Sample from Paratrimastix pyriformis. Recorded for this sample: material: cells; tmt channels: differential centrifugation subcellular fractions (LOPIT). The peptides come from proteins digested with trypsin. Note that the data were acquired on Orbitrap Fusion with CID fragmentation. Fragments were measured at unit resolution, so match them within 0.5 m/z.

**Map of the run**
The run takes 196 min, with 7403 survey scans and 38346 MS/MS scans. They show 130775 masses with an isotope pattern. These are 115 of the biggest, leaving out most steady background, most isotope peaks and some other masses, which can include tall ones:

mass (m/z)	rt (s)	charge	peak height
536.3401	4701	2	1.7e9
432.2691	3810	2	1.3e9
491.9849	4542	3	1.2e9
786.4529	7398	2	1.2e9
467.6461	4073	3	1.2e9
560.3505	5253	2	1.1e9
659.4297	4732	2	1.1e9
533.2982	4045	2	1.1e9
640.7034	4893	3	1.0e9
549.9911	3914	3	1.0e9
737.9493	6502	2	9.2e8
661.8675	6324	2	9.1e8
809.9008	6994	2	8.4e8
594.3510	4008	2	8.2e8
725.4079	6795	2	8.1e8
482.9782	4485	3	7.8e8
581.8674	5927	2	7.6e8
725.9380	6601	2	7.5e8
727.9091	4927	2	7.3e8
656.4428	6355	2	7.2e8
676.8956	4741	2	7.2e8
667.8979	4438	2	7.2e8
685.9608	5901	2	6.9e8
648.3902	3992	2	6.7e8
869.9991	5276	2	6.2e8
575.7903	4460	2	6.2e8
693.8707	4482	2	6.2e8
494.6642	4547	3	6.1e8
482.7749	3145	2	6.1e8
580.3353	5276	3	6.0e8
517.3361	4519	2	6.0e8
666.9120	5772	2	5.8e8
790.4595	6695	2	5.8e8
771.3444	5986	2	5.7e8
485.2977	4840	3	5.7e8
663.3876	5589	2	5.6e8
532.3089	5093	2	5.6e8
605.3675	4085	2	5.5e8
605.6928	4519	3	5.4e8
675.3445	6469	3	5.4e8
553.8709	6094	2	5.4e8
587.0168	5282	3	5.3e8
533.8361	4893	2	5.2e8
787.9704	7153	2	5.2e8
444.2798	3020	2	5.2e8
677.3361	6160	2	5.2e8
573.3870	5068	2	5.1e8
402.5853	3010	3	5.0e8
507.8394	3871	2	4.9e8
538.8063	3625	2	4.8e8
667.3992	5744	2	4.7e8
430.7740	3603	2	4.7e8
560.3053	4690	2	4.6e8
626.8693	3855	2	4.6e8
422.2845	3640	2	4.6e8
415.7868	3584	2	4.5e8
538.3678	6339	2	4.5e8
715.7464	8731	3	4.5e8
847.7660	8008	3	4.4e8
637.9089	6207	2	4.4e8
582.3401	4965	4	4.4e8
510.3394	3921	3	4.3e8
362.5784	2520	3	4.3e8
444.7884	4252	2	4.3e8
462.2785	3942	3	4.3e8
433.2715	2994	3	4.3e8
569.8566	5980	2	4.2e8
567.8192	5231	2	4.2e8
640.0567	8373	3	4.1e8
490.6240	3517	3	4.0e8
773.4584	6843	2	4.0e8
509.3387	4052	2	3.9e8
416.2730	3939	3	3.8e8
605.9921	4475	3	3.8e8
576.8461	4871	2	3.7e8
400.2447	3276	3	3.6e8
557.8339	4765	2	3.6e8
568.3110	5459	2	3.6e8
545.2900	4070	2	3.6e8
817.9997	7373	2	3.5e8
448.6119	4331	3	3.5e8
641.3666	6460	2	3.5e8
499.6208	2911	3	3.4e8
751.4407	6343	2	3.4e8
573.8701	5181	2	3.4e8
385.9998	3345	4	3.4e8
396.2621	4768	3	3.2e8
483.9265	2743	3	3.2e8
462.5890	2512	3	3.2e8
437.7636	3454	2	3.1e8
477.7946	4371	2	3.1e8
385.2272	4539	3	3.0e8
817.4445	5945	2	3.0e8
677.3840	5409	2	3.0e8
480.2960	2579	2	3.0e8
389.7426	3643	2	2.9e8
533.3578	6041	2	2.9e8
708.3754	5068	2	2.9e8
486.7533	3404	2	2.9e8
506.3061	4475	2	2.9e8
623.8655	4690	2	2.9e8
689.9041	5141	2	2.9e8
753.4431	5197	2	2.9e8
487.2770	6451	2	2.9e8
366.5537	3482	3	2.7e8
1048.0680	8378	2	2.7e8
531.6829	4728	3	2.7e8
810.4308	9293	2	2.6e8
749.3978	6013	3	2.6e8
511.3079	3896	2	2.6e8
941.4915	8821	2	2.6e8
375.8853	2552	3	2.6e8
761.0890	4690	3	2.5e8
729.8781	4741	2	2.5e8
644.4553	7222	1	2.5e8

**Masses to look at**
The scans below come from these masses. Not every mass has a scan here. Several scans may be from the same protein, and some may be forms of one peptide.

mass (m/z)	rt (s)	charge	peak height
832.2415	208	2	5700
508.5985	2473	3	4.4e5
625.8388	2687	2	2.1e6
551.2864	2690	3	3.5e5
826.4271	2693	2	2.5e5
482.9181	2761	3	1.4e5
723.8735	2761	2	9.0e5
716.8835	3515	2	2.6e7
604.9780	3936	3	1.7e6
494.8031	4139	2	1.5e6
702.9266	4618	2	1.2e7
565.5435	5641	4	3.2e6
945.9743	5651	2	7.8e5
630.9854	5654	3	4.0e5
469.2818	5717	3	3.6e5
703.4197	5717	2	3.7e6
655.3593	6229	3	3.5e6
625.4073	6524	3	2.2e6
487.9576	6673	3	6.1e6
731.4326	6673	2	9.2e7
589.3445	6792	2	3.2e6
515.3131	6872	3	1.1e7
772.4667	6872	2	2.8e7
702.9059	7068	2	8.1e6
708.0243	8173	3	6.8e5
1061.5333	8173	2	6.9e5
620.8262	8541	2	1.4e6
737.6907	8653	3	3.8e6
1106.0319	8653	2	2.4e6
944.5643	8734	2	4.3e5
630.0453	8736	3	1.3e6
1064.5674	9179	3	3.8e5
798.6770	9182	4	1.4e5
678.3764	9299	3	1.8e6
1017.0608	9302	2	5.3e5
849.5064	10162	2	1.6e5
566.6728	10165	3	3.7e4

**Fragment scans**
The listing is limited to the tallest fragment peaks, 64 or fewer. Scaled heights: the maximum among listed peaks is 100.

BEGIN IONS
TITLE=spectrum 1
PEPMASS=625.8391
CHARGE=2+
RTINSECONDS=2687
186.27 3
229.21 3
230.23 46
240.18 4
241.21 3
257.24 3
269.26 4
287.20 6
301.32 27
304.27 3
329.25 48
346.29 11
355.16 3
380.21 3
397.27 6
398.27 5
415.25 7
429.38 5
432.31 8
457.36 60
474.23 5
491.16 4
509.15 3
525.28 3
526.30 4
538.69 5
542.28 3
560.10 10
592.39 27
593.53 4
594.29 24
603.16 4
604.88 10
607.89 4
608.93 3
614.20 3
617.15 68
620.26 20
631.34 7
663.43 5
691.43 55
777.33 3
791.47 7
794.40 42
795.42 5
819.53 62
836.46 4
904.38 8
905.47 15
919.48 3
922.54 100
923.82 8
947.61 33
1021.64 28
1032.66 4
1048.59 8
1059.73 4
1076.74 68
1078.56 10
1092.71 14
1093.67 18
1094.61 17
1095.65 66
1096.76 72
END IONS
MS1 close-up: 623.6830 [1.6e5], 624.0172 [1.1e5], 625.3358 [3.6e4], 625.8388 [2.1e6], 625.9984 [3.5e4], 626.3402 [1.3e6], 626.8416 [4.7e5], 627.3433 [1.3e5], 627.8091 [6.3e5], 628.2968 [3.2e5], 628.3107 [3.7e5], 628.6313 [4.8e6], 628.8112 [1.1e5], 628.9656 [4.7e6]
Best match: [+229.1629]-VQYAQQER - 99%
Labelled peaks: 304.27 [y(2)]; 432.31 [y(3)]; 631.34 [y(5)]; 794.40 [y(6)]; 922.54 [y(7)]; 329.25 [b(1)]; 457.36 [b(2)]; 620.26 [b(3)]; 691.43 [b(4)]; 819.53 [b(5)]; 947.61 [b(6)]; 1076.74 [b(7)]; 287.20 [y(2)-NH3]; 415.25 [y(3)-NH3]; 542.28 [y(4)-H2O]; 777.33 [y(6)-NH3]; 904.38 [y(7)-H2O]; 905.47 [y(7)-NH3]; 301.32 [a(1)]; 429.38 [a(2)]; 592.39 [a(3)]; 663.43 [a(4)]; 791.47 [a(5)]; 1048.59 [a(7)]; 617.15 [prec-H2O^2]; 795.42 [y(6)+i]

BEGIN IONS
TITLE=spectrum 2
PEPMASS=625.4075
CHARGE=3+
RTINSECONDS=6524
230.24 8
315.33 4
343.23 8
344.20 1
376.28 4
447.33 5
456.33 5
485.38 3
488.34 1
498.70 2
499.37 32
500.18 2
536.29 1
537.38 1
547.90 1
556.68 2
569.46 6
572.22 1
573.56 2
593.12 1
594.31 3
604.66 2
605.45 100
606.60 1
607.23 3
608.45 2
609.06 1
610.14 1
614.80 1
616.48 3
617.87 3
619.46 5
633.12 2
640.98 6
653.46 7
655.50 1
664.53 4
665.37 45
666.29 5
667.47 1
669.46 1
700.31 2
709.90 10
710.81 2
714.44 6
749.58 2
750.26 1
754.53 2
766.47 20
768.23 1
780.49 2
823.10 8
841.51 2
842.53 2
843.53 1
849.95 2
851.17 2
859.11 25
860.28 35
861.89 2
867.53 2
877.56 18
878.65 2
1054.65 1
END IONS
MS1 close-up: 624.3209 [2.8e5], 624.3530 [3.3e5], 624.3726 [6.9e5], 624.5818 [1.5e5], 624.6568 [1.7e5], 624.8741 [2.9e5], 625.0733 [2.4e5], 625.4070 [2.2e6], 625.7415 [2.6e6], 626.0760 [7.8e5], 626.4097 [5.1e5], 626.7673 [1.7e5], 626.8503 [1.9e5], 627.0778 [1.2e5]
Best match: [+229.1629]-IILAK[+229.1629]PDAFAK[+229.1629] - 99%
Labelled peaks: 376.28 [y(1)]; 447.33 [y(2)]; 594.31 [y(3)]; 665.37 [y(4)]; 877.56 [y(6)]; 617.87 [y(7)^2]; 653.46 [y(8)^2]; 709.90 [y(9)^2]; 766.47 [y(10)^2]; 343.23 [b(1)]; 456.33 [b(2)]; 569.46 [b(3)]; 499.37 [b(5)^2]; 605.45 [b(7)^2]; 640.98 [b(8)^2]; 714.44 [b(9)^2]; 315.33 [a(1)]; 619.46 [prec-H2O^3]; 666.29 [y(4)+i]; 878.65 [y(6)+i]

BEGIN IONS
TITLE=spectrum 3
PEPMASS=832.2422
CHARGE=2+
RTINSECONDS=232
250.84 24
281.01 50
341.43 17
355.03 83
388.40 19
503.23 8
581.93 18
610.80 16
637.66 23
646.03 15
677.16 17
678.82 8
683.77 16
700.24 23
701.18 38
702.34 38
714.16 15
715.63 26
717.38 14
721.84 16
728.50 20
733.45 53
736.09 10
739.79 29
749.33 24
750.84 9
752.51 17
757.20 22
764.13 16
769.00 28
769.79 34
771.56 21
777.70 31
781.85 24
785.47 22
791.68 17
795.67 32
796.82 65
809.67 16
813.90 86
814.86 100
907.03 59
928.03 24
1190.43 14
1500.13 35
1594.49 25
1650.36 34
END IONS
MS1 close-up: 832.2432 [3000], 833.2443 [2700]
Best match: no peptide assigned

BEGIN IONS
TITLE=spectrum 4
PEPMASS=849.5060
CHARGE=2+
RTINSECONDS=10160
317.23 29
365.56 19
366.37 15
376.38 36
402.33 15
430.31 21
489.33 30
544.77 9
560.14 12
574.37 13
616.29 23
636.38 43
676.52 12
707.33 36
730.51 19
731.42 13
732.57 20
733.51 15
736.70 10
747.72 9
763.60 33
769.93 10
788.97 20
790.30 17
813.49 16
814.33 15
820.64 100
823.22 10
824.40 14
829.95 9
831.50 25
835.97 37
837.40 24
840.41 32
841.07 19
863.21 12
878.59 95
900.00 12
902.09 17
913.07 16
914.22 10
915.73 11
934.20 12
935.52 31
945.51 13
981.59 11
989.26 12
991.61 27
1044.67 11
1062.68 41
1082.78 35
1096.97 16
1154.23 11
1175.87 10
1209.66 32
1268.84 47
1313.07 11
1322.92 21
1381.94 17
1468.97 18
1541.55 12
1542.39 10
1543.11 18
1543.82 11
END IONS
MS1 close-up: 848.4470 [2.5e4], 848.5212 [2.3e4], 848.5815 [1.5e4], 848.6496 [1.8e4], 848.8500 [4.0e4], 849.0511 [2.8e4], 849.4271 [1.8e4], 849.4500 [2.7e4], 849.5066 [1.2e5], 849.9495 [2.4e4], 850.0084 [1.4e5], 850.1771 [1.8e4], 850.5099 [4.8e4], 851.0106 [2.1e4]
Best match: [+229.1629]-SIWFDLAFLK[+229.1629] - 99%
Labelled peaks: 376.38 [y(1)]; 489.33 [y(2)]; 636.38 [y(3)]; 707.33 [y(4)]; 820.64 [y(5)]; 935.52 [y(6)]; 1082.78 [y(7)]; 1268.84 [y(8)]; 1381.94 [y(9)]; 317.23 [b(1)]; 430.31 [b(2)]; 616.29 [b(3)]; 763.60 [b(4)]; 878.59 [b(5)]; 991.61 [b(6)]; 1062.68 [b(7)]; 1209.66 [b(8)]; 1322.92 [b(9)]; 1044.67 [b(7)-H2O]; 402.33 [a(2)]; 840.41 [prec-H2O^2]

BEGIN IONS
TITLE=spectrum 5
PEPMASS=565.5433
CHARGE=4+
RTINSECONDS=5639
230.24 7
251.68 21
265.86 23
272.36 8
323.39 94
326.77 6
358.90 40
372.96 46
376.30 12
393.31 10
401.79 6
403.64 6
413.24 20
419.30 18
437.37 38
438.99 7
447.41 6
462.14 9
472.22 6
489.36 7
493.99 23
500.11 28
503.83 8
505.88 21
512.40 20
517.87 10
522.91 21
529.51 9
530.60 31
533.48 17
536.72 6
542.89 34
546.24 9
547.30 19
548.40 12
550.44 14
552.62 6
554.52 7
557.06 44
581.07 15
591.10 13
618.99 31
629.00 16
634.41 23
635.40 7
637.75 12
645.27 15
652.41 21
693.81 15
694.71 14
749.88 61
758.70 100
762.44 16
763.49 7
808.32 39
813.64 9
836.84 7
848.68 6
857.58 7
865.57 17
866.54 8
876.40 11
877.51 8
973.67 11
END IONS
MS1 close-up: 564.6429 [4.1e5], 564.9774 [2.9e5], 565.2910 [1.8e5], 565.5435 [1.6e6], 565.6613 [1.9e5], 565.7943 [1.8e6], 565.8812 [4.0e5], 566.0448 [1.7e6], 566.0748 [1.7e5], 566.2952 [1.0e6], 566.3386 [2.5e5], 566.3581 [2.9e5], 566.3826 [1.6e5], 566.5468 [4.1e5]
Best match: [+229.1629]-YHDVEILHFNQSQFPR - 99%
Labelled peaks: 272.36 [y(2)]; 419.30 [y(3)]; 547.30 [y(4)]; 634.41 [y(5)]; 762.44 [y(6)]; 876.40 [y(7)]; 438.99 [y(7)^2]; 581.07 [y(9)^2]; 637.75 [y(10)^2]; 693.81 [y(11)^2]; 758.70 [y(12)^2]; 808.32 [y(13)^2]; 865.57 [y(14)^2]; 393.31 [b(1)]; 265.86 [b(2)^2]; 645.27 [b(3)]; 323.39 [b(3)^2]; 372.96 [b(4)^2]; 437.37 [b(5)^2]; 493.99 [b(6)^2]; 550.44 [b(7)^2]; 618.99 [b(8)^2]; 413.24 [b(8)^3]; 462.14 [b(9)^3]; 749.88 [b(10)^2]; 813.64 [b(11)^2]; 542.89 [b(11)^3]; 512.40 [y(8)^2 or b(2)-H2O]; 635.40 [y(5)+i]; 763.49 [y(6)+i]

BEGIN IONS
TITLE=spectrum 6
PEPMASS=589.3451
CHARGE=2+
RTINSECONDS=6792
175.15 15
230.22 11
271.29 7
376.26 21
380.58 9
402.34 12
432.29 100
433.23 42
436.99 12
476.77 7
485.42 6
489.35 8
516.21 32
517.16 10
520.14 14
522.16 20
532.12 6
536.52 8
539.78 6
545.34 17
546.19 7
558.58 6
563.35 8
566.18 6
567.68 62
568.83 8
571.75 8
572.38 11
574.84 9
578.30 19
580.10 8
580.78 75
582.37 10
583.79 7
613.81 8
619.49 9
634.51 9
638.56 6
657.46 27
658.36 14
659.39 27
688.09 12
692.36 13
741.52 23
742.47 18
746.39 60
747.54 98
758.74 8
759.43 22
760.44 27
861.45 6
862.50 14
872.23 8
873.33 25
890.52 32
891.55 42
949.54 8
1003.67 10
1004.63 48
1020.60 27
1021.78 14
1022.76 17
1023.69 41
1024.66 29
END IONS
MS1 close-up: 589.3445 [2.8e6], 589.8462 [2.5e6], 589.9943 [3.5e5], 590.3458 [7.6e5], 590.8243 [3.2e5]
Best match: [+229.1629]-SDLLTMIR - 95%
Labelled peaks: 175.15 [y(1)]; 746.39 [y(6)]; 861.45 [y(7)]; 432.29 [b(2)]; 545.34 [b(3)]; 759.43 [b(5)]; 890.52 [b(6)]; 1003.67 [b(7)]; 271.29 [y(2)-NH3]; 741.52 [b(5)-H2O]; 862.50 [a(6)]; 580.78 [prec-H2O^2]; 546.19 [b(3)+i]

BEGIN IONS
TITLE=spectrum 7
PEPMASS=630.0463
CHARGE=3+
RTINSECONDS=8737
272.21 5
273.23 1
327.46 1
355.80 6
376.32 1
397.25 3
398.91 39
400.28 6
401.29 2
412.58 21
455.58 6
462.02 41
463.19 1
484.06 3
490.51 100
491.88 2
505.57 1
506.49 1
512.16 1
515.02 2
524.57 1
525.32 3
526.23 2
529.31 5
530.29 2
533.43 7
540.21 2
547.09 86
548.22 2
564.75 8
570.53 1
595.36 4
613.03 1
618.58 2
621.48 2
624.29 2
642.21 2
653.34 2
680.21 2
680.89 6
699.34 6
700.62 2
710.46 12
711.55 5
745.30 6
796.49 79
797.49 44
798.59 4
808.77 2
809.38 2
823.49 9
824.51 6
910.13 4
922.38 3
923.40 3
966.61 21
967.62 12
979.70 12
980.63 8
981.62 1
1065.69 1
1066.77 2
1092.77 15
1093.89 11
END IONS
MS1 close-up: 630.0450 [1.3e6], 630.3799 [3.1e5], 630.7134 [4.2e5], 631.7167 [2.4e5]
Best match: [+229.1629]-GPGVLGLVGLPGLEQPR - 99%
Labelled peaks: 272.21 [y(2)]; 400.28 [y(3)]; 529.31 [y(4)]; 699.34 [y(6)]; 796.49 [y(7)]; 398.91 [y(7)^2]; 966.61 [y(9)]; 484.06 [y(9)^2]; 1065.69 [y(10)]; 533.43 [y(10)^2]; 618.58 [y(12)^2]; 653.34 [b(5)]; 710.46 [b(6)]; 823.49 [b(7)]; 412.58 [b(7)^2]; 462.02 [b(8)^2]; 979.70 [b(9)]; 490.51 [b(9)^2]; 1092.77 [b(10)]; 547.09 [b(10)^2]; 595.36 [b(11)^2]; 401.29 [y(3)+i]; 530.29 [y(4)+i]; 711.55 [b(6)+i]; 797.49 [y(7)+i]; 967.62 [y(9)+i]; 980.63 [b(9)+i]; 1093.89 [b(10)+i]

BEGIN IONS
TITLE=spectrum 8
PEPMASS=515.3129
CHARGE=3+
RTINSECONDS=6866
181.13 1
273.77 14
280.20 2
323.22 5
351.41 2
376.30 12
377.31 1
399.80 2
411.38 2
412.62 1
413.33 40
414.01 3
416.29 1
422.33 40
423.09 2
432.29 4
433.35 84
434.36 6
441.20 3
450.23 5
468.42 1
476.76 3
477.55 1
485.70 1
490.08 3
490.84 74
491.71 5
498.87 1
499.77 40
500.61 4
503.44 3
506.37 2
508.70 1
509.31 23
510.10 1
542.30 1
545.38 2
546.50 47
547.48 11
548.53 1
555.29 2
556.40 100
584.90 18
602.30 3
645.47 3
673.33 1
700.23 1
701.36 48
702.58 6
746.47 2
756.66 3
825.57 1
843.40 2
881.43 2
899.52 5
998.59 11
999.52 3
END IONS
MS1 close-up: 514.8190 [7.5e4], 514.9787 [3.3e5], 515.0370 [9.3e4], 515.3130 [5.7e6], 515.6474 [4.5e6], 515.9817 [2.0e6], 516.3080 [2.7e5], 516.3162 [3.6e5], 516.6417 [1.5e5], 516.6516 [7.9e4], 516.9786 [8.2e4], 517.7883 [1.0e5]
Best match: [+229.1629]-GEWVPTVIGK[+229.1629] - 99%
Labelled peaks: 376.30 [y(1)]; 433.35 [y(2)]; 546.50 [y(3)]; 273.77 [y(3)^2]; 645.47 [y(4)]; 323.22 [y(4)^2]; 422.33 [y(6)^2]; 602.30 [b(3)]; 701.36 [b(4)]; 899.52 [b(6)]; 450.23 [b(6)^2]; 998.59 [b(7)]; 499.77 [b(7)^2]; 556.40 [b(8)^2]; 584.90 [b(9)^2]; 413.33 [y(6)-H2O^2]; 441.20 [b(6)-H2O^2]; 490.84 [b(7)-H2O^2]; 509.31 [prec-H2O^3]; 377.31 [y(1)+i]; 434.36 [y(2)+i]; 547.48 [y(3)+i]; 999.52 [b(7)+i]

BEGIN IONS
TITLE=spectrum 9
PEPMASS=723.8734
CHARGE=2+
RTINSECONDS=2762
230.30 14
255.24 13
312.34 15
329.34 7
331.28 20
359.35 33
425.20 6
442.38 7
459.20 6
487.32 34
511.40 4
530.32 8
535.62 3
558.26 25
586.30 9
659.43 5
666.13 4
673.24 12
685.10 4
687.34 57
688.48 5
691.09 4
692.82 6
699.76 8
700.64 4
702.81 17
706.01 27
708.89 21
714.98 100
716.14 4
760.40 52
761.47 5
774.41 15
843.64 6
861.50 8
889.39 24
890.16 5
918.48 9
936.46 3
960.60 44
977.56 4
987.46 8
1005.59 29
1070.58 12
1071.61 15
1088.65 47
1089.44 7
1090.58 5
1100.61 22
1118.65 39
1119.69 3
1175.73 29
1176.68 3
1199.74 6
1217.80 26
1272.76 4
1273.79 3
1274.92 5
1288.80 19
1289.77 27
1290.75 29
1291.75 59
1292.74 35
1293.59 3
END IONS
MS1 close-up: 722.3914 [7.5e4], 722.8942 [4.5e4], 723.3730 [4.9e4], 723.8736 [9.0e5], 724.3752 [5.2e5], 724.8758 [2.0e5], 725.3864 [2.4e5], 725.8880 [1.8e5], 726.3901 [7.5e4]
Best match: [+229.1629]-EQAESSGSLGPR - 99%
Labelled peaks: 329.34 [y(3)]; 442.38 [y(4)]; 586.30 [y(6)]; 673.24 [y(7)]; 760.40 [y(8)]; 889.39 [y(9)]; 960.60 [y(10)]; 1088.65 [y(11)]; 359.35 [b(1)]; 487.32 [b(2)]; 558.26 [b(3)]; 687.34 [b(4)]; 774.41 [b(5)]; 861.50 [b(6)]; 918.48 [b(7)]; 1005.59 [b(8)]; 1118.65 [b(9)]; 1175.73 [b(10)]; 1272.76 [b(11)]; 255.24 [y(2)-NH3]; 312.34 [y(3)-NH3]; 425.20 [y(4)-NH3]; 511.40 [y(5)-H2O]; 1070.58 [y(11)-H2O]; 1071.61 [y(11)-NH3]; 843.64 [b(6)-H2O]; 987.46 [b(8)-H2O]; 1100.61 [b(9)-H2O]; 331.28 [a(1)]; 459.20 [a(2)]; 530.32 [a(3)]; 659.43 [a(4)]; 977.56 [a(8)]; 714.98 [prec-H2O^2]; 688.48 [b(4)+i]; 761.47 [y(8)+i]; 1119.69 [b(9)+i]; 1176.68 [b(10)+i]; 1273.79 [b(11)+i]

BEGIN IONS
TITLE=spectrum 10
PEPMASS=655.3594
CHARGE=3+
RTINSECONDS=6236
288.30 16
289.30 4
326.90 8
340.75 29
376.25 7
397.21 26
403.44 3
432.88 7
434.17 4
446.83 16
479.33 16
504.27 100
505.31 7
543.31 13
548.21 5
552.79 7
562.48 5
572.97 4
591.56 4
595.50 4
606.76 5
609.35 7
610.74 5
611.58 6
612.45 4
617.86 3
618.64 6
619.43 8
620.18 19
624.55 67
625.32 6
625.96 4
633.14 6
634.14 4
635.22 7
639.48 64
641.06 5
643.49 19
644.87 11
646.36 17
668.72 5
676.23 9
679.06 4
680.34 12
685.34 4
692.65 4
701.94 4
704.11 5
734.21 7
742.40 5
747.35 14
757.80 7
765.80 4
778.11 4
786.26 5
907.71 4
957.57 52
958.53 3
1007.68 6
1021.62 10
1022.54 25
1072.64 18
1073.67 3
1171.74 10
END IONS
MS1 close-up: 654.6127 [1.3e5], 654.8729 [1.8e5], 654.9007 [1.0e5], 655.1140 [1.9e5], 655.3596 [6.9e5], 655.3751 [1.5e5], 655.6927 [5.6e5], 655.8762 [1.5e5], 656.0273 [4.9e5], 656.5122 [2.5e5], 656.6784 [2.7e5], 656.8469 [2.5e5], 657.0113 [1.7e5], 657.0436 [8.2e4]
Best match: [+229.1629]-EIAHLVDPLANQVC[+57.0215]R - 99%
Labelled peaks: 434.17 [y(3)]; 676.23 [y(5)]; 747.35 [y(6)]; 957.57 [y(8)]; 479.33 [y(8)^2]; 1072.64 [y(9)]; 1171.74 [y(10)]; 543.31 [b(3)]; 680.34 [b(4)]; 340.75 [b(4)^2]; 397.21 [b(5)^2]; 446.83 [b(6)^2]; 1007.68 [b(7)]; 504.27 [b(7)^2]; 552.79 [b(8)^2]; 609.35 [b(9)^2]; 644.87 [b(10)^2]; 701.94 [b(11)^2]; 958.53 [y(8)+i]; 1073.67 [y(9)+i]

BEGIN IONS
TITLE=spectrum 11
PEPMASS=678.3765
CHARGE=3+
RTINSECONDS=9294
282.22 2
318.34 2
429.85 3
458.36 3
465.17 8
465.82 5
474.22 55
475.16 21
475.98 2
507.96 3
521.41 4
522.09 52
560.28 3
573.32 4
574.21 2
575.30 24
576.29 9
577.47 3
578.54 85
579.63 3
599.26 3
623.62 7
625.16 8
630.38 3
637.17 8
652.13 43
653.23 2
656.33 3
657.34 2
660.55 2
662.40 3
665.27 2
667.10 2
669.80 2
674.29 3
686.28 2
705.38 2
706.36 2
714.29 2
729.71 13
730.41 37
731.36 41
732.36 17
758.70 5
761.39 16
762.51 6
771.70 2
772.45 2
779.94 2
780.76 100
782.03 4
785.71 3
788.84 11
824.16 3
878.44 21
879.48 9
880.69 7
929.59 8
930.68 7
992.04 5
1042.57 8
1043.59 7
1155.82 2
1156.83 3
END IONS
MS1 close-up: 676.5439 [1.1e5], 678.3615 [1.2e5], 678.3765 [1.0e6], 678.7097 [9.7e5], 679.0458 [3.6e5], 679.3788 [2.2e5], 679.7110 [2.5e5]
Best match: [+229.1629]-ETAMVPAILFGVTPAMR - 99%
Labelled peaks: 474.22 [y(4)]; 575.30 [y(5)]; 674.29 [y(6)]; 731.36 [y(7)]; 878.44 [y(8)]; 637.17 [y(12)^2]; 686.28 [y(13)^2]; 662.40 [b(4)]; 761.39 [b(5)]; 929.59 [b(7)]; 465.17 [b(7)^2]; 1042.57 [b(8)]; 522.09 [b(8)^2]; 578.54 [b(9)^2]; 652.13 [b(10)^2]; 730.41 [b(12)^2]; 780.76 [b(13)^2]; 656.33 [y(6)-H2O]; 475.16 [y(4)+i]; 576.29 [y(5)+i]; 732.36 [y(7)+i]; 762.51 [b(5)+i]; 879.48 [y(8)+i]

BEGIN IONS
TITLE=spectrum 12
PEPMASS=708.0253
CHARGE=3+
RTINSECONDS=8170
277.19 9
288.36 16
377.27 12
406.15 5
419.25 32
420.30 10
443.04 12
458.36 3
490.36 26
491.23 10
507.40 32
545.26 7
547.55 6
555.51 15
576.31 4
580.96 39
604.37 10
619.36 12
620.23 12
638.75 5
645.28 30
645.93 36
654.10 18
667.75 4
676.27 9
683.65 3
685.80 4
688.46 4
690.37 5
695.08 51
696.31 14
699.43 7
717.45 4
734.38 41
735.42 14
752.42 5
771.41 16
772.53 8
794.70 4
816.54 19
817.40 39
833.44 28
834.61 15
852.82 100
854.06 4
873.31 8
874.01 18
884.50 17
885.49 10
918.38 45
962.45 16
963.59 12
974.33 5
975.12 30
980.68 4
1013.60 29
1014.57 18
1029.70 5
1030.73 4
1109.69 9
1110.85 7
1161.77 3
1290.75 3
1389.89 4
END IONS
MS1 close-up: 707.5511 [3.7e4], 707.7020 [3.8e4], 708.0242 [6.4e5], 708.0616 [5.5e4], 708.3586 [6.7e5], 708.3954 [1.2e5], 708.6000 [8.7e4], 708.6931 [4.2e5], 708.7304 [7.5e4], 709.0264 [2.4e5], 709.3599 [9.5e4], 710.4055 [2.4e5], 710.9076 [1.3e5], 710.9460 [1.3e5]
Best match: [+229.1629]-VESPEIEFEVDEAMLR - 99%
Labelled peaks: 288.36 [y(2)]; 419.25 [y(3)]; 490.36 [y(4)]; 619.36 [y(5)]; 734.38 [y(6)]; 833.44 [y(7)]; 962.45 [y(8)]; 1109.69 [y(9)]; 555.51 [y(9)^2]; 676.27 [y(11)^2]; 458.36 [b(2)]; 545.26 [b(3)]; 771.41 [b(5)]; 884.50 [b(6)]; 1013.60 [b(7)]; 507.40 [b(7)^2]; 580.96 [b(8)^2]; 645.28 [b(9)^2]; 695.08 [b(10)^2]; 752.42 [b(11)^2]; 852.82 [b(13)^2]; 918.38 [b(14)^2]; 685.80 [b(10)-H2O^2]; 420.30 [y(3)+i]; 491.23 [y(4)+i]; 735.42 [y(6)+i]; 772.53 [b(5)+i]; 834.61 [y(7)+i]; 885.49 [b(6)+i]; 963.59 [y(8)+i]; 1014.57 [b(7)+i]; 1110.85 [y(9)+i]

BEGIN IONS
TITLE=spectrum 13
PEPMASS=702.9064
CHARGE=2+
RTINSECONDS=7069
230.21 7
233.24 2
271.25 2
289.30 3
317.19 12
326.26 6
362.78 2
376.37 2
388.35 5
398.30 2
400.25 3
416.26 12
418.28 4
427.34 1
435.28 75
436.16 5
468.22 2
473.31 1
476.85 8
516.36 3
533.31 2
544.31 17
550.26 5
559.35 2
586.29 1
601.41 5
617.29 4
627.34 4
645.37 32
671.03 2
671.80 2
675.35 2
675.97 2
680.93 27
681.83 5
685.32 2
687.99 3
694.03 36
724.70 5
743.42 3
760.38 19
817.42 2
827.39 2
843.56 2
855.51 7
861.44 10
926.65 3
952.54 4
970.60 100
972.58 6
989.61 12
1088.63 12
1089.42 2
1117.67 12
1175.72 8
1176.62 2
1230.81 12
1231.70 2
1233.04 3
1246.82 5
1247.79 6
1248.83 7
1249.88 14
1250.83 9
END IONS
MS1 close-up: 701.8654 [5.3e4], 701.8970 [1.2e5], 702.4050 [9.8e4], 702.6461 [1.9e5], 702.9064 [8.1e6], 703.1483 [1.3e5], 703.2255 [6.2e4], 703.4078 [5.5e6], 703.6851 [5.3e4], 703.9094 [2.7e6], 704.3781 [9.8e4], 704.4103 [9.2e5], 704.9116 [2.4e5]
Best match: [+229.1629]-SVQTPLDFIR - 99%
Labelled peaks: 435.28 [y(3)]; 550.26 [y(4)]; 760.38 [y(6)]; 861.44 [y(7)]; 989.61 [y(8)]; 1088.63 [y(9)]; 317.19 [b(1)]; 416.26 [b(2)]; 544.31 [b(3)]; 645.37 [b(4)]; 855.51 [b(6)]; 970.60 [b(7)]; 1117.67 [b(8)]; 1230.81 [b(9)]; 418.28 [y(3)-NH3]; 743.42 [y(6)-NH3]; 972.58 [y(8)-NH3]; 398.30 [b(2)-H2O]; 627.34 [b(4)-H2O]; 952.54 [b(7)-H2O]; 289.30 [a(1)]; 388.35 [a(2)]; 516.36 [a(3)]; 617.29 [a(4)]; 694.03 [prec-H2O^2]; 436.16 [y(3)+i]; 1231.70 [b(9)+i]

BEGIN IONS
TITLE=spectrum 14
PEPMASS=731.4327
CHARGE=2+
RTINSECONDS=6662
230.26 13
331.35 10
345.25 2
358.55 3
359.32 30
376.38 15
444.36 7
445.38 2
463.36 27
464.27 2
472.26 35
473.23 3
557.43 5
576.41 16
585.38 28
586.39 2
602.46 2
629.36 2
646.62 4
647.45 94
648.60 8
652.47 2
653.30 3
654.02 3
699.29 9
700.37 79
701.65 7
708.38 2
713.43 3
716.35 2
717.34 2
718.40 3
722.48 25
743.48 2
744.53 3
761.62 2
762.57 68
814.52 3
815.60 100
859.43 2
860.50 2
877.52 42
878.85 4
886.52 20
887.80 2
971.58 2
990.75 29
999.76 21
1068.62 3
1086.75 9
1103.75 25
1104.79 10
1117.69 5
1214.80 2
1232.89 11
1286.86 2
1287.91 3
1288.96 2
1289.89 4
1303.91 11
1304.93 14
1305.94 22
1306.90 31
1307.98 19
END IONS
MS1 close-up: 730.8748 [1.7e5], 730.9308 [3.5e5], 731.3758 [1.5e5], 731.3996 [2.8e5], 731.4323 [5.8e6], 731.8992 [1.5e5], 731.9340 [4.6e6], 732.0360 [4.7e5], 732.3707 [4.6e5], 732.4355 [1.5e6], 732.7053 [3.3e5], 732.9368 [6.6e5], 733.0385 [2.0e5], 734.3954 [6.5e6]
Best match: [+229.1629]-ELIDDALSK[+229.1629] - 99%
Labelled peaks: 376.38 [y(1)]; 463.36 [y(2)]; 576.41 [y(3)]; 647.45 [y(4)]; 762.57 [y(5)]; 877.52 [y(6)]; 990.75 [y(7)]; 1103.75 [y(8)]; 359.32 [b(1)]; 472.26 [b(2)]; 585.38 [b(3)]; 700.37 [b(4)]; 815.60 [b(5)]; 886.52 [b(6)]; 999.76 [b(7)]; 744.53 [y(5)-H2O]; 859.43 [y(6)-H2O]; 1068.62 [b(8)-H2O]; 331.35 [a(1)]; 444.36 [a(2)]; 557.43 [a(3)]; 971.58 [a(7)]; 1086.75 [b(8) or y(8)-NH3]; 722.48 [prec-H2O^2]; 464.27 [y(2)+i]; 473.23 [b(2)+i]; 586.39 [b(3)+i]; 648.60 [y(4)+i]; 1104.79 [y(8)+i]

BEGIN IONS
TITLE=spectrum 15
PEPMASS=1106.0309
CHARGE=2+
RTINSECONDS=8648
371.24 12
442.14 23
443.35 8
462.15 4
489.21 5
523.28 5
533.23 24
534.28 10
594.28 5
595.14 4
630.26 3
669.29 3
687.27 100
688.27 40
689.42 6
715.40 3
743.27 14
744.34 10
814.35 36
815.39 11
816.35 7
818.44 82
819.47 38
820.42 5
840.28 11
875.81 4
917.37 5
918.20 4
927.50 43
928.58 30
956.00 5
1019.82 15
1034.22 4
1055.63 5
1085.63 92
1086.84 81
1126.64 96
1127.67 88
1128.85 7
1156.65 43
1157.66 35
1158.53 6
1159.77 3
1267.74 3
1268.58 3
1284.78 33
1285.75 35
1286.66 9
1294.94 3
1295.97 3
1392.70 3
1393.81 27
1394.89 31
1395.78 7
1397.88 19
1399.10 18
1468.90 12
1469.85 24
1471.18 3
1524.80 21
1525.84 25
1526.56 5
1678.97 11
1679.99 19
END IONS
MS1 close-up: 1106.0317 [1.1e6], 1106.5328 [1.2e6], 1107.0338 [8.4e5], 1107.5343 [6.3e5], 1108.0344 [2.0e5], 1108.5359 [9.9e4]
Best match: [+42.0106]-MQC[+57.0215]APIAIQAPAVMPTGPC[+57.0215]R - 99%
Labelled peaks: 489.21 [y(4)]; 687.27 [y(6)]; 818.44 [y(7)]; 917.37 [y(8)]; 1085.63 [y(10)]; 1156.65 [y(11)]; 1284.78 [y(12)]; 1397.88 [y(13)]; 1468.90 [y(14)]; 1678.97 [y(16)]; 840.28 [y(16)^2]; 875.81 [y(17)^2]; 1019.82 [y(19)^2]; 462.15 [b(3)]; 533.23 [b(4)]; 630.26 [b(5)]; 743.27 [b(6)]; 814.35 [b(7)]; 927.50 [b(8)]; 1055.63 [b(9)]; 1126.64 [b(10)]; 1393.81 [b(13)]; 1524.80 [b(14)]; 1267.74 [y(12)-NH3]; 715.40 [a(6)]; 534.28 [b(4)+i]; 688.27 [y(6)+i]; 815.39 [b(7)+i]; 819.47 [y(7)+i]; 928.58 [b(8)+i]; 1157.66 [y(11)+i]; 1268.58 [y(12)-NH3+i]

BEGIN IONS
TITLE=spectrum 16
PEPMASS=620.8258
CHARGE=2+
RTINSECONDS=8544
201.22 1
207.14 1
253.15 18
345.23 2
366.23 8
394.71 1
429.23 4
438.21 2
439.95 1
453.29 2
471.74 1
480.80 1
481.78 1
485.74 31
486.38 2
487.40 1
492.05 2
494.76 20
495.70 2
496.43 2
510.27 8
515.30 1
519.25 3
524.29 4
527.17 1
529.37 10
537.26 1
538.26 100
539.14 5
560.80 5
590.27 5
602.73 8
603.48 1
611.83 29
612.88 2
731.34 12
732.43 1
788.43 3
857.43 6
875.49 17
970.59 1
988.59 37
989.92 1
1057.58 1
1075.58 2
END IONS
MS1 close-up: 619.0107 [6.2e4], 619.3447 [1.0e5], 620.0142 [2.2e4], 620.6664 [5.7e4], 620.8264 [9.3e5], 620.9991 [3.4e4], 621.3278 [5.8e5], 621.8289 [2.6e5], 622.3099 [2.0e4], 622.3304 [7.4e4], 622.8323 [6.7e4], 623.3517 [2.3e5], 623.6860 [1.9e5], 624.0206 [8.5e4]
Best match: [+229.1629]-EC[+57.0215]VLGSLSF - 99%
Labelled peaks: 253.15 [y(2)]; 366.23 [y(3)]; 510.27 [y(5)]; 519.25 [b(2)]; 731.34 [b(4)]; 788.43 [b(5)]; 875.49 [b(6)]; 988.59 [b(7)]; 1075.58 [b(8)]; 857.43 [b(6)-H2O]; 590.27 [a(3)]; 611.83 [prec-H2O^2]; 732.43 [b(4)+i]

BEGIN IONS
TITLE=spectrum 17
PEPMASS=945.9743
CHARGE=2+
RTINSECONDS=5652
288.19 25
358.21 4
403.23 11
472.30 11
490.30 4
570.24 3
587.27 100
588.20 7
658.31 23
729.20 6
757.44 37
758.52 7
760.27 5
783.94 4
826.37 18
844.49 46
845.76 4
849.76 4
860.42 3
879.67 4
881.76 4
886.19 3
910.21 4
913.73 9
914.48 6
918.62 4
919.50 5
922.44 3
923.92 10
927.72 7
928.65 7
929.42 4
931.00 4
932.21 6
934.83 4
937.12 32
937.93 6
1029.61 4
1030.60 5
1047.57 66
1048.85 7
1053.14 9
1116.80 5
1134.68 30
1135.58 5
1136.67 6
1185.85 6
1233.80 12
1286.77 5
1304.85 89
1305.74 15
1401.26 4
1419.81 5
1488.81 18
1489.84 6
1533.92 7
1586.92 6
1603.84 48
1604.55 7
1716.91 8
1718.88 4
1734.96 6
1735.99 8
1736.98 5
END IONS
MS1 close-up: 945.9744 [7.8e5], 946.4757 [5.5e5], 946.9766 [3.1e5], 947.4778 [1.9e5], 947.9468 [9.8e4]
Best match: [+229.1629]-QNDAVSPPFTSDDLR - 99%
Labelled peaks: 288.19 [y(2)]; 403.23 [y(3)]; 1047.57 [y(9)]; 1134.68 [y(10)]; 1233.80 [y(11)]; 1304.85 [y(12)]; 1419.81 [y(13)]; 1533.92 [y(14)]; 358.21 [b(1)]; 472.30 [b(2)]; 587.27 [b(3)]; 658.31 [b(4)]; 757.44 [b(5)]; 844.49 [b(6)]; 1185.85 [b(9)]; 1488.81 [b(12)]; 1603.84 [b(13)]; 1716.91 [b(14)]; 1029.61 [y(9)-H2O]; 1030.60 [y(9)-NH3]; 570.24 [b(3)-NH3]; 826.37 [b(6)-H2O]; 1586.92 [b(13)-NH3]; 937.12 [prec-H2O^2]; 588.20 [b(3)+i]; 758.52 [b(5)+i]; 1135.58 [y(10)+i]; 1305.74 [y(12)+i]; 1489.84 [b(12)+i]

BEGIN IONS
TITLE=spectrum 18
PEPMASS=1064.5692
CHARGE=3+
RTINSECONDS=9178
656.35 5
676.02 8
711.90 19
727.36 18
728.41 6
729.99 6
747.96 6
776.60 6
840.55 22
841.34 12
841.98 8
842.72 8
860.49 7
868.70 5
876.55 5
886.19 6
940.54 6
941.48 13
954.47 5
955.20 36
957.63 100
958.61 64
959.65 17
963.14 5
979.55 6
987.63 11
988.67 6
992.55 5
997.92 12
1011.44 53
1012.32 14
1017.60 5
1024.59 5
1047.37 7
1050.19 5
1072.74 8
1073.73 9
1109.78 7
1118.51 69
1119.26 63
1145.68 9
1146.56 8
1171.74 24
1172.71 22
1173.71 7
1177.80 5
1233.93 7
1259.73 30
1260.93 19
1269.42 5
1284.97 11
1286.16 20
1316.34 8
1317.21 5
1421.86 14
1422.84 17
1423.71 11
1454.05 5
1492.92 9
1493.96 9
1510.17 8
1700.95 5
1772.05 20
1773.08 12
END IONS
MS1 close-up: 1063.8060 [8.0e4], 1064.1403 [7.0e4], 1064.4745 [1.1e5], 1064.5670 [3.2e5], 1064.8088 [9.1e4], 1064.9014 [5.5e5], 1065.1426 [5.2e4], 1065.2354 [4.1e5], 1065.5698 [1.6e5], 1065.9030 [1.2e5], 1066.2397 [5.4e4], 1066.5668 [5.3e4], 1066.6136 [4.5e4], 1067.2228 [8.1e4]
Compared with scan 10, this peptide measures about 1227.63 Da heavier. Shared peaks include scan 10's y(8), y(9) and y(10). Shifted by that mass, divided by the ion's charge: that scan's b(4)^2 to 954.47 (b(16)^2 here), b(5)^2 to 1011.44 (b(17)^2 here), b(7)^2 to 1118.51 (b(19)^2 here).
Best match: [+229.1629]-GQQLAIFGTNPTEIAHLVDPLANQVC[+57.0215]R - 99%
Labelled peaks: 860.49 [y(7)]; 957.63 [y(8)]; 1072.74 [y(9)]; 1171.74 [y(10)]; 1284.97 [y(11)]; 1421.86 [y(12)]; 1492.92 [y(13)]; 656.35 [b(4)]; 727.36 [b(5)]; 840.55 [b(6)]; 987.63 [b(7)]; 1145.68 [b(9)]; 1259.73 [b(10)]; 886.19 [b(15)^2]; 954.47 [b(16)^2]; 1011.44 [b(17)^2]; 1118.51 [b(19)^2]; 940.54 [y(8)-NH3]; 728.41 [b(5)+i]; 958.61 [y(8)+i]; 988.67 [b(7)+i]; 1146.56 [b(9)+i]; 1260.93 [b(10)+i]; 1493.96 [y(13)+i]

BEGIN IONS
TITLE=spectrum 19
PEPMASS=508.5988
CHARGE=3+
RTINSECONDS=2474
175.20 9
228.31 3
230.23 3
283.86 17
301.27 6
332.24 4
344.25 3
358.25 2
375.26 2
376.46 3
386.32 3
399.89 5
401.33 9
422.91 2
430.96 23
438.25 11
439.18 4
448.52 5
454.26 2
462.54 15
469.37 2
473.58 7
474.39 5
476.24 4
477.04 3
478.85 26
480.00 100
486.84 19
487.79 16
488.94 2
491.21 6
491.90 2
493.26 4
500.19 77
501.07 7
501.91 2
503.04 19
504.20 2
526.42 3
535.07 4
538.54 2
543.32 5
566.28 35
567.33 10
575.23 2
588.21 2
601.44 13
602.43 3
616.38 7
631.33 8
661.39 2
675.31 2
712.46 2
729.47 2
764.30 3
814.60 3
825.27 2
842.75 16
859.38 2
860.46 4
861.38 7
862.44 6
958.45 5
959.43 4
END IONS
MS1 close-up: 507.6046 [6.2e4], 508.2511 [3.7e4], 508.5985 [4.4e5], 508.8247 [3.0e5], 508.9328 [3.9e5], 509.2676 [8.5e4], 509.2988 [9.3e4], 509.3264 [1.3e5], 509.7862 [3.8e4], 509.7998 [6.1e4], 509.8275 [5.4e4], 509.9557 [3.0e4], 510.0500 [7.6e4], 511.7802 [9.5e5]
Best match: [+229.1629]-AHQPPYPEAER - 99%
Labelled peaks: 175.20 [y(1)]; 375.26 [y(3)]; 601.44 [y(5)]; 764.30 [y(6)]; 861.38 [y(7)]; 430.96 [y(7)^2]; 958.45 [y(8)]; 480.00 [y(8)^2]; 438.25 [b(2)]; 566.28 [b(3)]; 283.86 [b(3)^2]; 462.54 [b(6)^2]; 675.31 [b(10)^2]; 503.04 [prec-H2O^3]; 439.18 [b(2)+i]; 567.33 [b(3)+i]; 602.43 [y(5)+i]

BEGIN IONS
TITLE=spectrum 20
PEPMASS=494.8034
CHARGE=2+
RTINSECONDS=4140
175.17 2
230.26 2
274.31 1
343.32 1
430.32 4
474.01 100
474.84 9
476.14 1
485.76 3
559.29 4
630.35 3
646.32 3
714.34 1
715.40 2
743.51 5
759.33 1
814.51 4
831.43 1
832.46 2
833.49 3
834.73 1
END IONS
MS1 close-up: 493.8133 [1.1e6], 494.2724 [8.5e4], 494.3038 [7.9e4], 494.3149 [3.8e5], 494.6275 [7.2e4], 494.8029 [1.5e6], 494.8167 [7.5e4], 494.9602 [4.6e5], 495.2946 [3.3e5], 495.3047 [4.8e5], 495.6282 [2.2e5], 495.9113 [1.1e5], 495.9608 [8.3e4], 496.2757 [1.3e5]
Best match: [+229.1629]-LSEALAR - 70%; or [+229.1629]-LSLAEAR - 10%; or [+229.1629]-LSEAIAR - 5%
Labelled peaks for the first candidate: 175.17 [y(1)]; 646.32 [y(6)]; 343.32 [b(1)]; 630.35 [b(4)]; 743.51 [b(5)]; 814.51 [b(6)]; 485.76 [prec-H2O^2]

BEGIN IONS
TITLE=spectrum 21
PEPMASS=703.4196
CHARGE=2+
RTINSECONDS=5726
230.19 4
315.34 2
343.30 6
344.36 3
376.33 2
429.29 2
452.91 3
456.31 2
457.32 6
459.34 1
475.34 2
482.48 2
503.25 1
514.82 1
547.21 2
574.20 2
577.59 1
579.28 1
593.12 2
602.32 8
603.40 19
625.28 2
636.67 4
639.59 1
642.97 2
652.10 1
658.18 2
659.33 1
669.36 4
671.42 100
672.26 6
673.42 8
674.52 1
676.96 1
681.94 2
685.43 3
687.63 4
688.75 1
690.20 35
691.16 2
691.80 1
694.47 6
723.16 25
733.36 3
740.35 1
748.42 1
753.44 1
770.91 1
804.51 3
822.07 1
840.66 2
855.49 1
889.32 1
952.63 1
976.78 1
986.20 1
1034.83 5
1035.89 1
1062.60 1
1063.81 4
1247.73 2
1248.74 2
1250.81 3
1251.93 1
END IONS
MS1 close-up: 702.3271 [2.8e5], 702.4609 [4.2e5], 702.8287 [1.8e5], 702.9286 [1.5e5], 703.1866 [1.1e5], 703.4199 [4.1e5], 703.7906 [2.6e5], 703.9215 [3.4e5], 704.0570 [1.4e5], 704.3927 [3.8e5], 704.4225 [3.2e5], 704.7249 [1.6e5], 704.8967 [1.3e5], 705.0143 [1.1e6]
Best match: [+229.1629]-LC[+57.0215]VAPIM[+15.9949]K[+229.1629] - 90%
Labelled peaks: 636.67 [y(3)]; 733.36 [y(4)]; 804.51 [y(5)]; 343.30 [b(1)]; 602.32 [b(3)]; 673.42 [b(4)]; 694.47 [prec-H2O^2]; 674.52 [b(4)+i]

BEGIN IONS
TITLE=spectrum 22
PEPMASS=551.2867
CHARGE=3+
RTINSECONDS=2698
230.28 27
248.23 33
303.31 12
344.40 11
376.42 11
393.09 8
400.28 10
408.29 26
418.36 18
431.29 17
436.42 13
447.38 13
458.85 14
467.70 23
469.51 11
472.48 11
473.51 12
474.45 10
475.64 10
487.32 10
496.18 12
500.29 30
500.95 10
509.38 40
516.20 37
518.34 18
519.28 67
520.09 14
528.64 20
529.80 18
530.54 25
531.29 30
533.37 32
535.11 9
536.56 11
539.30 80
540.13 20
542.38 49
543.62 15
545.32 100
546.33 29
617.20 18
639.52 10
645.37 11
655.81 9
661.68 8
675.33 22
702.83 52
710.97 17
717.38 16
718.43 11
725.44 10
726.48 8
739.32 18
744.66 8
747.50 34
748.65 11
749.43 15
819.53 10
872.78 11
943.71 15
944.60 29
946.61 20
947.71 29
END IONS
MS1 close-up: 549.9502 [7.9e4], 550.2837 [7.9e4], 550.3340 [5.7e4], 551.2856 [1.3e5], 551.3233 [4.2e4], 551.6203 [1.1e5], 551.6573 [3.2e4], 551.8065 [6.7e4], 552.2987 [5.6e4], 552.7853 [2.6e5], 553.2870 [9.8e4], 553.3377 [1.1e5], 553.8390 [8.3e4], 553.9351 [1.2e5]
Best match: [+229.1629]-STATATATTADGAAGR - 99%
Labelled peaks: 303.31 [y(3)]; 431.29 [y(5)]; 617.20 [y(7)]; 819.53 [y(9)]; 496.18 [y(11)^2]; 418.36 [b(2)]; 661.68 [b(5)]; 467.70 [b(8)^2]; 518.34 [b(9)^2]; 675.33 [b(13)^2]; 710.97 [b(14)^2]; 739.32 [b(15)^2]; 400.28 [b(2)-H2O]; 509.38 [b(9)-H2O^2]; 545.32 [prec-H2O^3]

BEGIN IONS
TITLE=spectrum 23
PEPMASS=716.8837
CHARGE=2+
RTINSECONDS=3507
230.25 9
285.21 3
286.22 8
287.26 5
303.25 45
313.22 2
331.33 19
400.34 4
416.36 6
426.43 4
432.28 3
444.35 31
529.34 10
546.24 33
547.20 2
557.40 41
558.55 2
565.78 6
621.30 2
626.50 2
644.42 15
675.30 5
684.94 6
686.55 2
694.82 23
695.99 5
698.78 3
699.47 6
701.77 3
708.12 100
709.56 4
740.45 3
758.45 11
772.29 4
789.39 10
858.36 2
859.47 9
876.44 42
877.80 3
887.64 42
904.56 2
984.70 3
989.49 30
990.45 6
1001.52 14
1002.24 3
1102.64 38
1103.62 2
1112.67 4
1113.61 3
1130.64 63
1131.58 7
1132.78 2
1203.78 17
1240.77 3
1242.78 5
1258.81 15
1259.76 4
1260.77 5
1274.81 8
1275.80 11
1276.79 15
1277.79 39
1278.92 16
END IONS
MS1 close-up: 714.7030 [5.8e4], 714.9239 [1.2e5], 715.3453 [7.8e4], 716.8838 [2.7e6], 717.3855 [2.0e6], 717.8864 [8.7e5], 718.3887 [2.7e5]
Best match: [+229.1629]-TLLSNENEQR - 99%
Labelled peaks: 432.28 [y(3)]; 546.24 [y(4)]; 675.30 [y(5)]; 789.39 [y(6)]; 876.44 [y(7)]; 989.49 [y(8)]; 1102.64 [y(9)]; 331.33 [b(1)]; 444.35 [b(2)]; 557.40 [b(3)]; 644.42 [b(4)]; 758.45 [b(5)]; 887.64 [b(6)]; 1001.52 [b(7)]; 1130.64 [b(8)]; 1258.81 [b(9)]; 285.21 [y(2)-H2O]; 286.22 [y(2)-NH3]; 772.29 [y(6)-NH3]; 858.36 [y(7)-H2O]; 426.43 [b(2)-H2O]; 626.50 [b(4)-H2O]; 740.45 [b(5)-H2O]; 984.70 [b(7)-NH3]; 1112.67 [b(8)-H2O]; 1240.77 [b(9)-H2O]; 416.36 [a(2)]; 303.25 [y(2) or a(1)]; 529.34 [a(3) or y(4)-NH3]; 859.47 [y(7)-NH3 or a(6)]; 708.12 [prec-H2O^2]; 547.20 [y(4)+i]; 558.55 [b(3)+i]; 990.45 [y(8)+i]; 1103.62 [y(9)+i]; 1131.58 [b(8)+i]; 1259.76 [b(9)+i]

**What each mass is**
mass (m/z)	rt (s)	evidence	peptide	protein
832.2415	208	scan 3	unknown	-
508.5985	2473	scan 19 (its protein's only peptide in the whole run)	[+229.1629]-AHQPPYPEAER	EamA domain-containing protein (A0ABQ8UNA5) (rests on one peptide)
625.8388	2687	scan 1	[+229.1629]-VQYAQQER	RRM domain-containing protein (A0ABQ8V008)
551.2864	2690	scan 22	[+229.1629]-STATATATTADGAAGR	ISWI chromatin-remodeling complex ATPase CHR17 (A0ABQ8UHC0)
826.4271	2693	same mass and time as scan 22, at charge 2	[+229.1629]-STATATATTADGAAGR	ISWI chromatin-remodeling complex ATPase CHR17 (A0ABQ8UHC0)
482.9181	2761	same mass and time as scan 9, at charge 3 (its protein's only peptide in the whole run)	[+229.1629]-EQAESSGSLGPR	Protein CLP1 homolog (A0ABQ8UU00) (rests on one peptide)
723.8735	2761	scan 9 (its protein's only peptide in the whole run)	[+229.1629]-EQAESSGSLGPR	Protein CLP1 homolog (A0ABQ8UU00) (rests on one peptide)
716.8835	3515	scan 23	[+229.1629]-TLLSNENEQR	UTP--glucose-1-phosphate uridylyltransferase (A0ABQ8UMH6)
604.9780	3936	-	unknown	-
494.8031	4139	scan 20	[+229.1629]-LSEALAR (uncertain)	DNA replication licensing factor MCM6 (A0ABQ8UM58), if the peptide is right
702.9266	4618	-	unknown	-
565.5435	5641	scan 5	[+229.1629]-YHDVEILHFNQSQFPR	UTP--glucose-1-phosphate uridylyltransferase (A0ABQ8UMH6)
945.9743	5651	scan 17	[+229.1629]-QNDAVSPPFTSDDLR	DNA replication licensing factor MCM6 (A0ABQ8UM58)
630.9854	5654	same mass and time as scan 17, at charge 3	[+229.1629]-QNDAVSPPFTSDDLR	DNA replication licensing factor MCM6 (A0ABQ8UM58)
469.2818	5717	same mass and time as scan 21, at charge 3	[+229.1629]-LC[+57.0215]VAPIM[+15.9949]K[+229.1629]	Succinate-semialdehyde dehydrogenase, mitochondrial (A0ABQ8UUA1)
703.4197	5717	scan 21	[+229.1629]-LC[+57.0215]VAPIM[+15.9949]K[+229.1629]	Succinate-semialdehyde dehydrogenase, mitochondrial (A0ABQ8UUA1)
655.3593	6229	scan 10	[+229.1629]-EIAHLVDPLANQVC[+57.0215]R	Succinate-semialdehyde dehydrogenase, mitochondrial (A0ABQ8UUA1)
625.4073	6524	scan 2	[+229.1629]-IILAK[+229.1629]PDAFAK[+229.1629]	UTP--glucose-1-phosphate uridylyltransferase (A0ABQ8UMH6)
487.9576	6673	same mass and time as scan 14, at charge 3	[+229.1629]-ELIDDALSK[+229.1629]	Succinate-semialdehyde dehydrogenase, mitochondrial (A0ABQ8UUA1)
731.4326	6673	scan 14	[+229.1629]-ELIDDALSK[+229.1629]	Succinate-semialdehyde dehydrogenase, mitochondrial (A0ABQ8UUA1)
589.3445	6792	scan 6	[+229.1629]-SDLLTMIR	ISWI chromatin-remodeling complex ATPase CHR17 (A0ABQ8UHC0)
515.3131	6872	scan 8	[+229.1629]-GEWVPTVIGK[+229.1629]	Succinate-semialdehyde dehydrogenase, mitochondrial (A0ABQ8UUA1)
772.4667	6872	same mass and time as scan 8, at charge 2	[+229.1629]-GEWVPTVIGK[+229.1629]	Succinate-semialdehyde dehydrogenase, mitochondrial (A0ABQ8UUA1)
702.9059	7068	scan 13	[+229.1629]-SVQTPLDFIR	Succinate-semialdehyde dehydrogenase, mitochondrial (A0ABQ8UUA1)
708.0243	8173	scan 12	[+229.1629]-VESPEIEFEVDEAMLR	DNA replication licensing factor MCM6 (A0ABQ8UM58)
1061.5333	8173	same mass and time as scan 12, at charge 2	[+229.1629]-VESPEIEFEVDEAMLR	DNA replication licensing factor MCM6 (A0ABQ8UM58)
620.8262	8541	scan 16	[+229.1629]-EC[+57.0215]VLGSLSF	Succinate-semialdehyde dehydrogenase, mitochondrial (A0ABQ8UUA1)
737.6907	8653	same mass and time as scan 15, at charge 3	[+42.0106]-MQC[+57.0215]APIAIQAPAVMPTGPC[+57.0215]R	Succinate-semialdehyde dehydrogenase, mitochondrial (A0ABQ8UUA1)
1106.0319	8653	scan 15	[+42.0106]-MQC[+57.0215]APIAIQAPAVMPTGPC[+57.0215]R	Succinate-semialdehyde dehydrogenase, mitochondrial (A0ABQ8UUA1)
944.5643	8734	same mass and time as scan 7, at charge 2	[+229.1629]-GPGVLGLVGLPGLEQPR	RRM domain-containing protein (A0ABQ8V008)
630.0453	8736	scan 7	[+229.1629]-GPGVLGLVGLPGLEQPR	RRM domain-containing protein (A0ABQ8V008)
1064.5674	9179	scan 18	[+229.1629]-GQQLAIFGTNPTEIAHLVDPLANQVC[+57.0215]R	Succinate-semialdehyde dehydrogenase, mitochondrial (A0ABQ8UUA1)
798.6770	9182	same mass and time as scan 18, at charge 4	[+229.1629]-GQQLAIFGTNPTEIAHLVDPLANQVC[+57.0215]R	Succinate-semialdehyde dehydrogenase, mitochondrial (A0ABQ8UUA1)
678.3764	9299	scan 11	[+229.1629]-ETAMVPAILFGVTPAMR	Succinate-semialdehyde dehydrogenase, mitochondrial (A0ABQ8UUA1)
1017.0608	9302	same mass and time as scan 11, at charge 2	[+229.1629]-ETAMVPAILFGVTPAMR	Succinate-semialdehyde dehydrogenase, mitochondrial (A0ABQ8UUA1)
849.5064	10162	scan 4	[+229.1629]-SIWFDLAFLK[+229.1629]	UTP--glucose-1-phosphate uridylyltransferase (A0ABQ8UMH6)
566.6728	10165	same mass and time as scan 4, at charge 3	[+229.1629]-SIWFDLAFLK[+229.1629]	UTP--glucose-1-phosphate uridylyltransferase (A0ABQ8UMH6)

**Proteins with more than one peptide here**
- Scans 1 and 7: 2 peptides of RRM domain-containing protein (PAPYR_442, A0ABQ8V008). These scans cover residues 103-110 and 192-208 of its 275 residues.
- Scans 2, 4, 5 and 23: 4 peptides of UTP--glucose-1-phosphate uridylyltransferase (PAPYR_4416, A0ABQ8UMH6). These scans cover residues 15-24, 146-161, 290-299 and 712-722 of its 969 residues.
- Scans 6 and 22: 2 peptides of ISWI chromatin-remodeling complex ATPase CHR17 (PAPYR_5612, A0ABQ8UHC0). These scans cover residues 131-146 and 748-755 of its 1592 residues.
- Scans 8, 10, 11, 13, 14, 15, 16, 18 and 21: 9 peptides of Succinate-semialdehyde dehydrogenase, mitochondrial (PAPYR_1290, A0ABQ8UUA1). These scans cover residues 1-20, 85-94, 263-270, 325-333, 391-399, 415-431, 449-458 and 463-489 of its 561 residues.
- Scans 12 and 17: 2 peptides of DNA replication licensing factor MCM6 (PAPYR_5824, A0ABQ8UM58). These scans cover residues 352-366 and 452-467 of its 840 residues. Scan 20 may belong here too.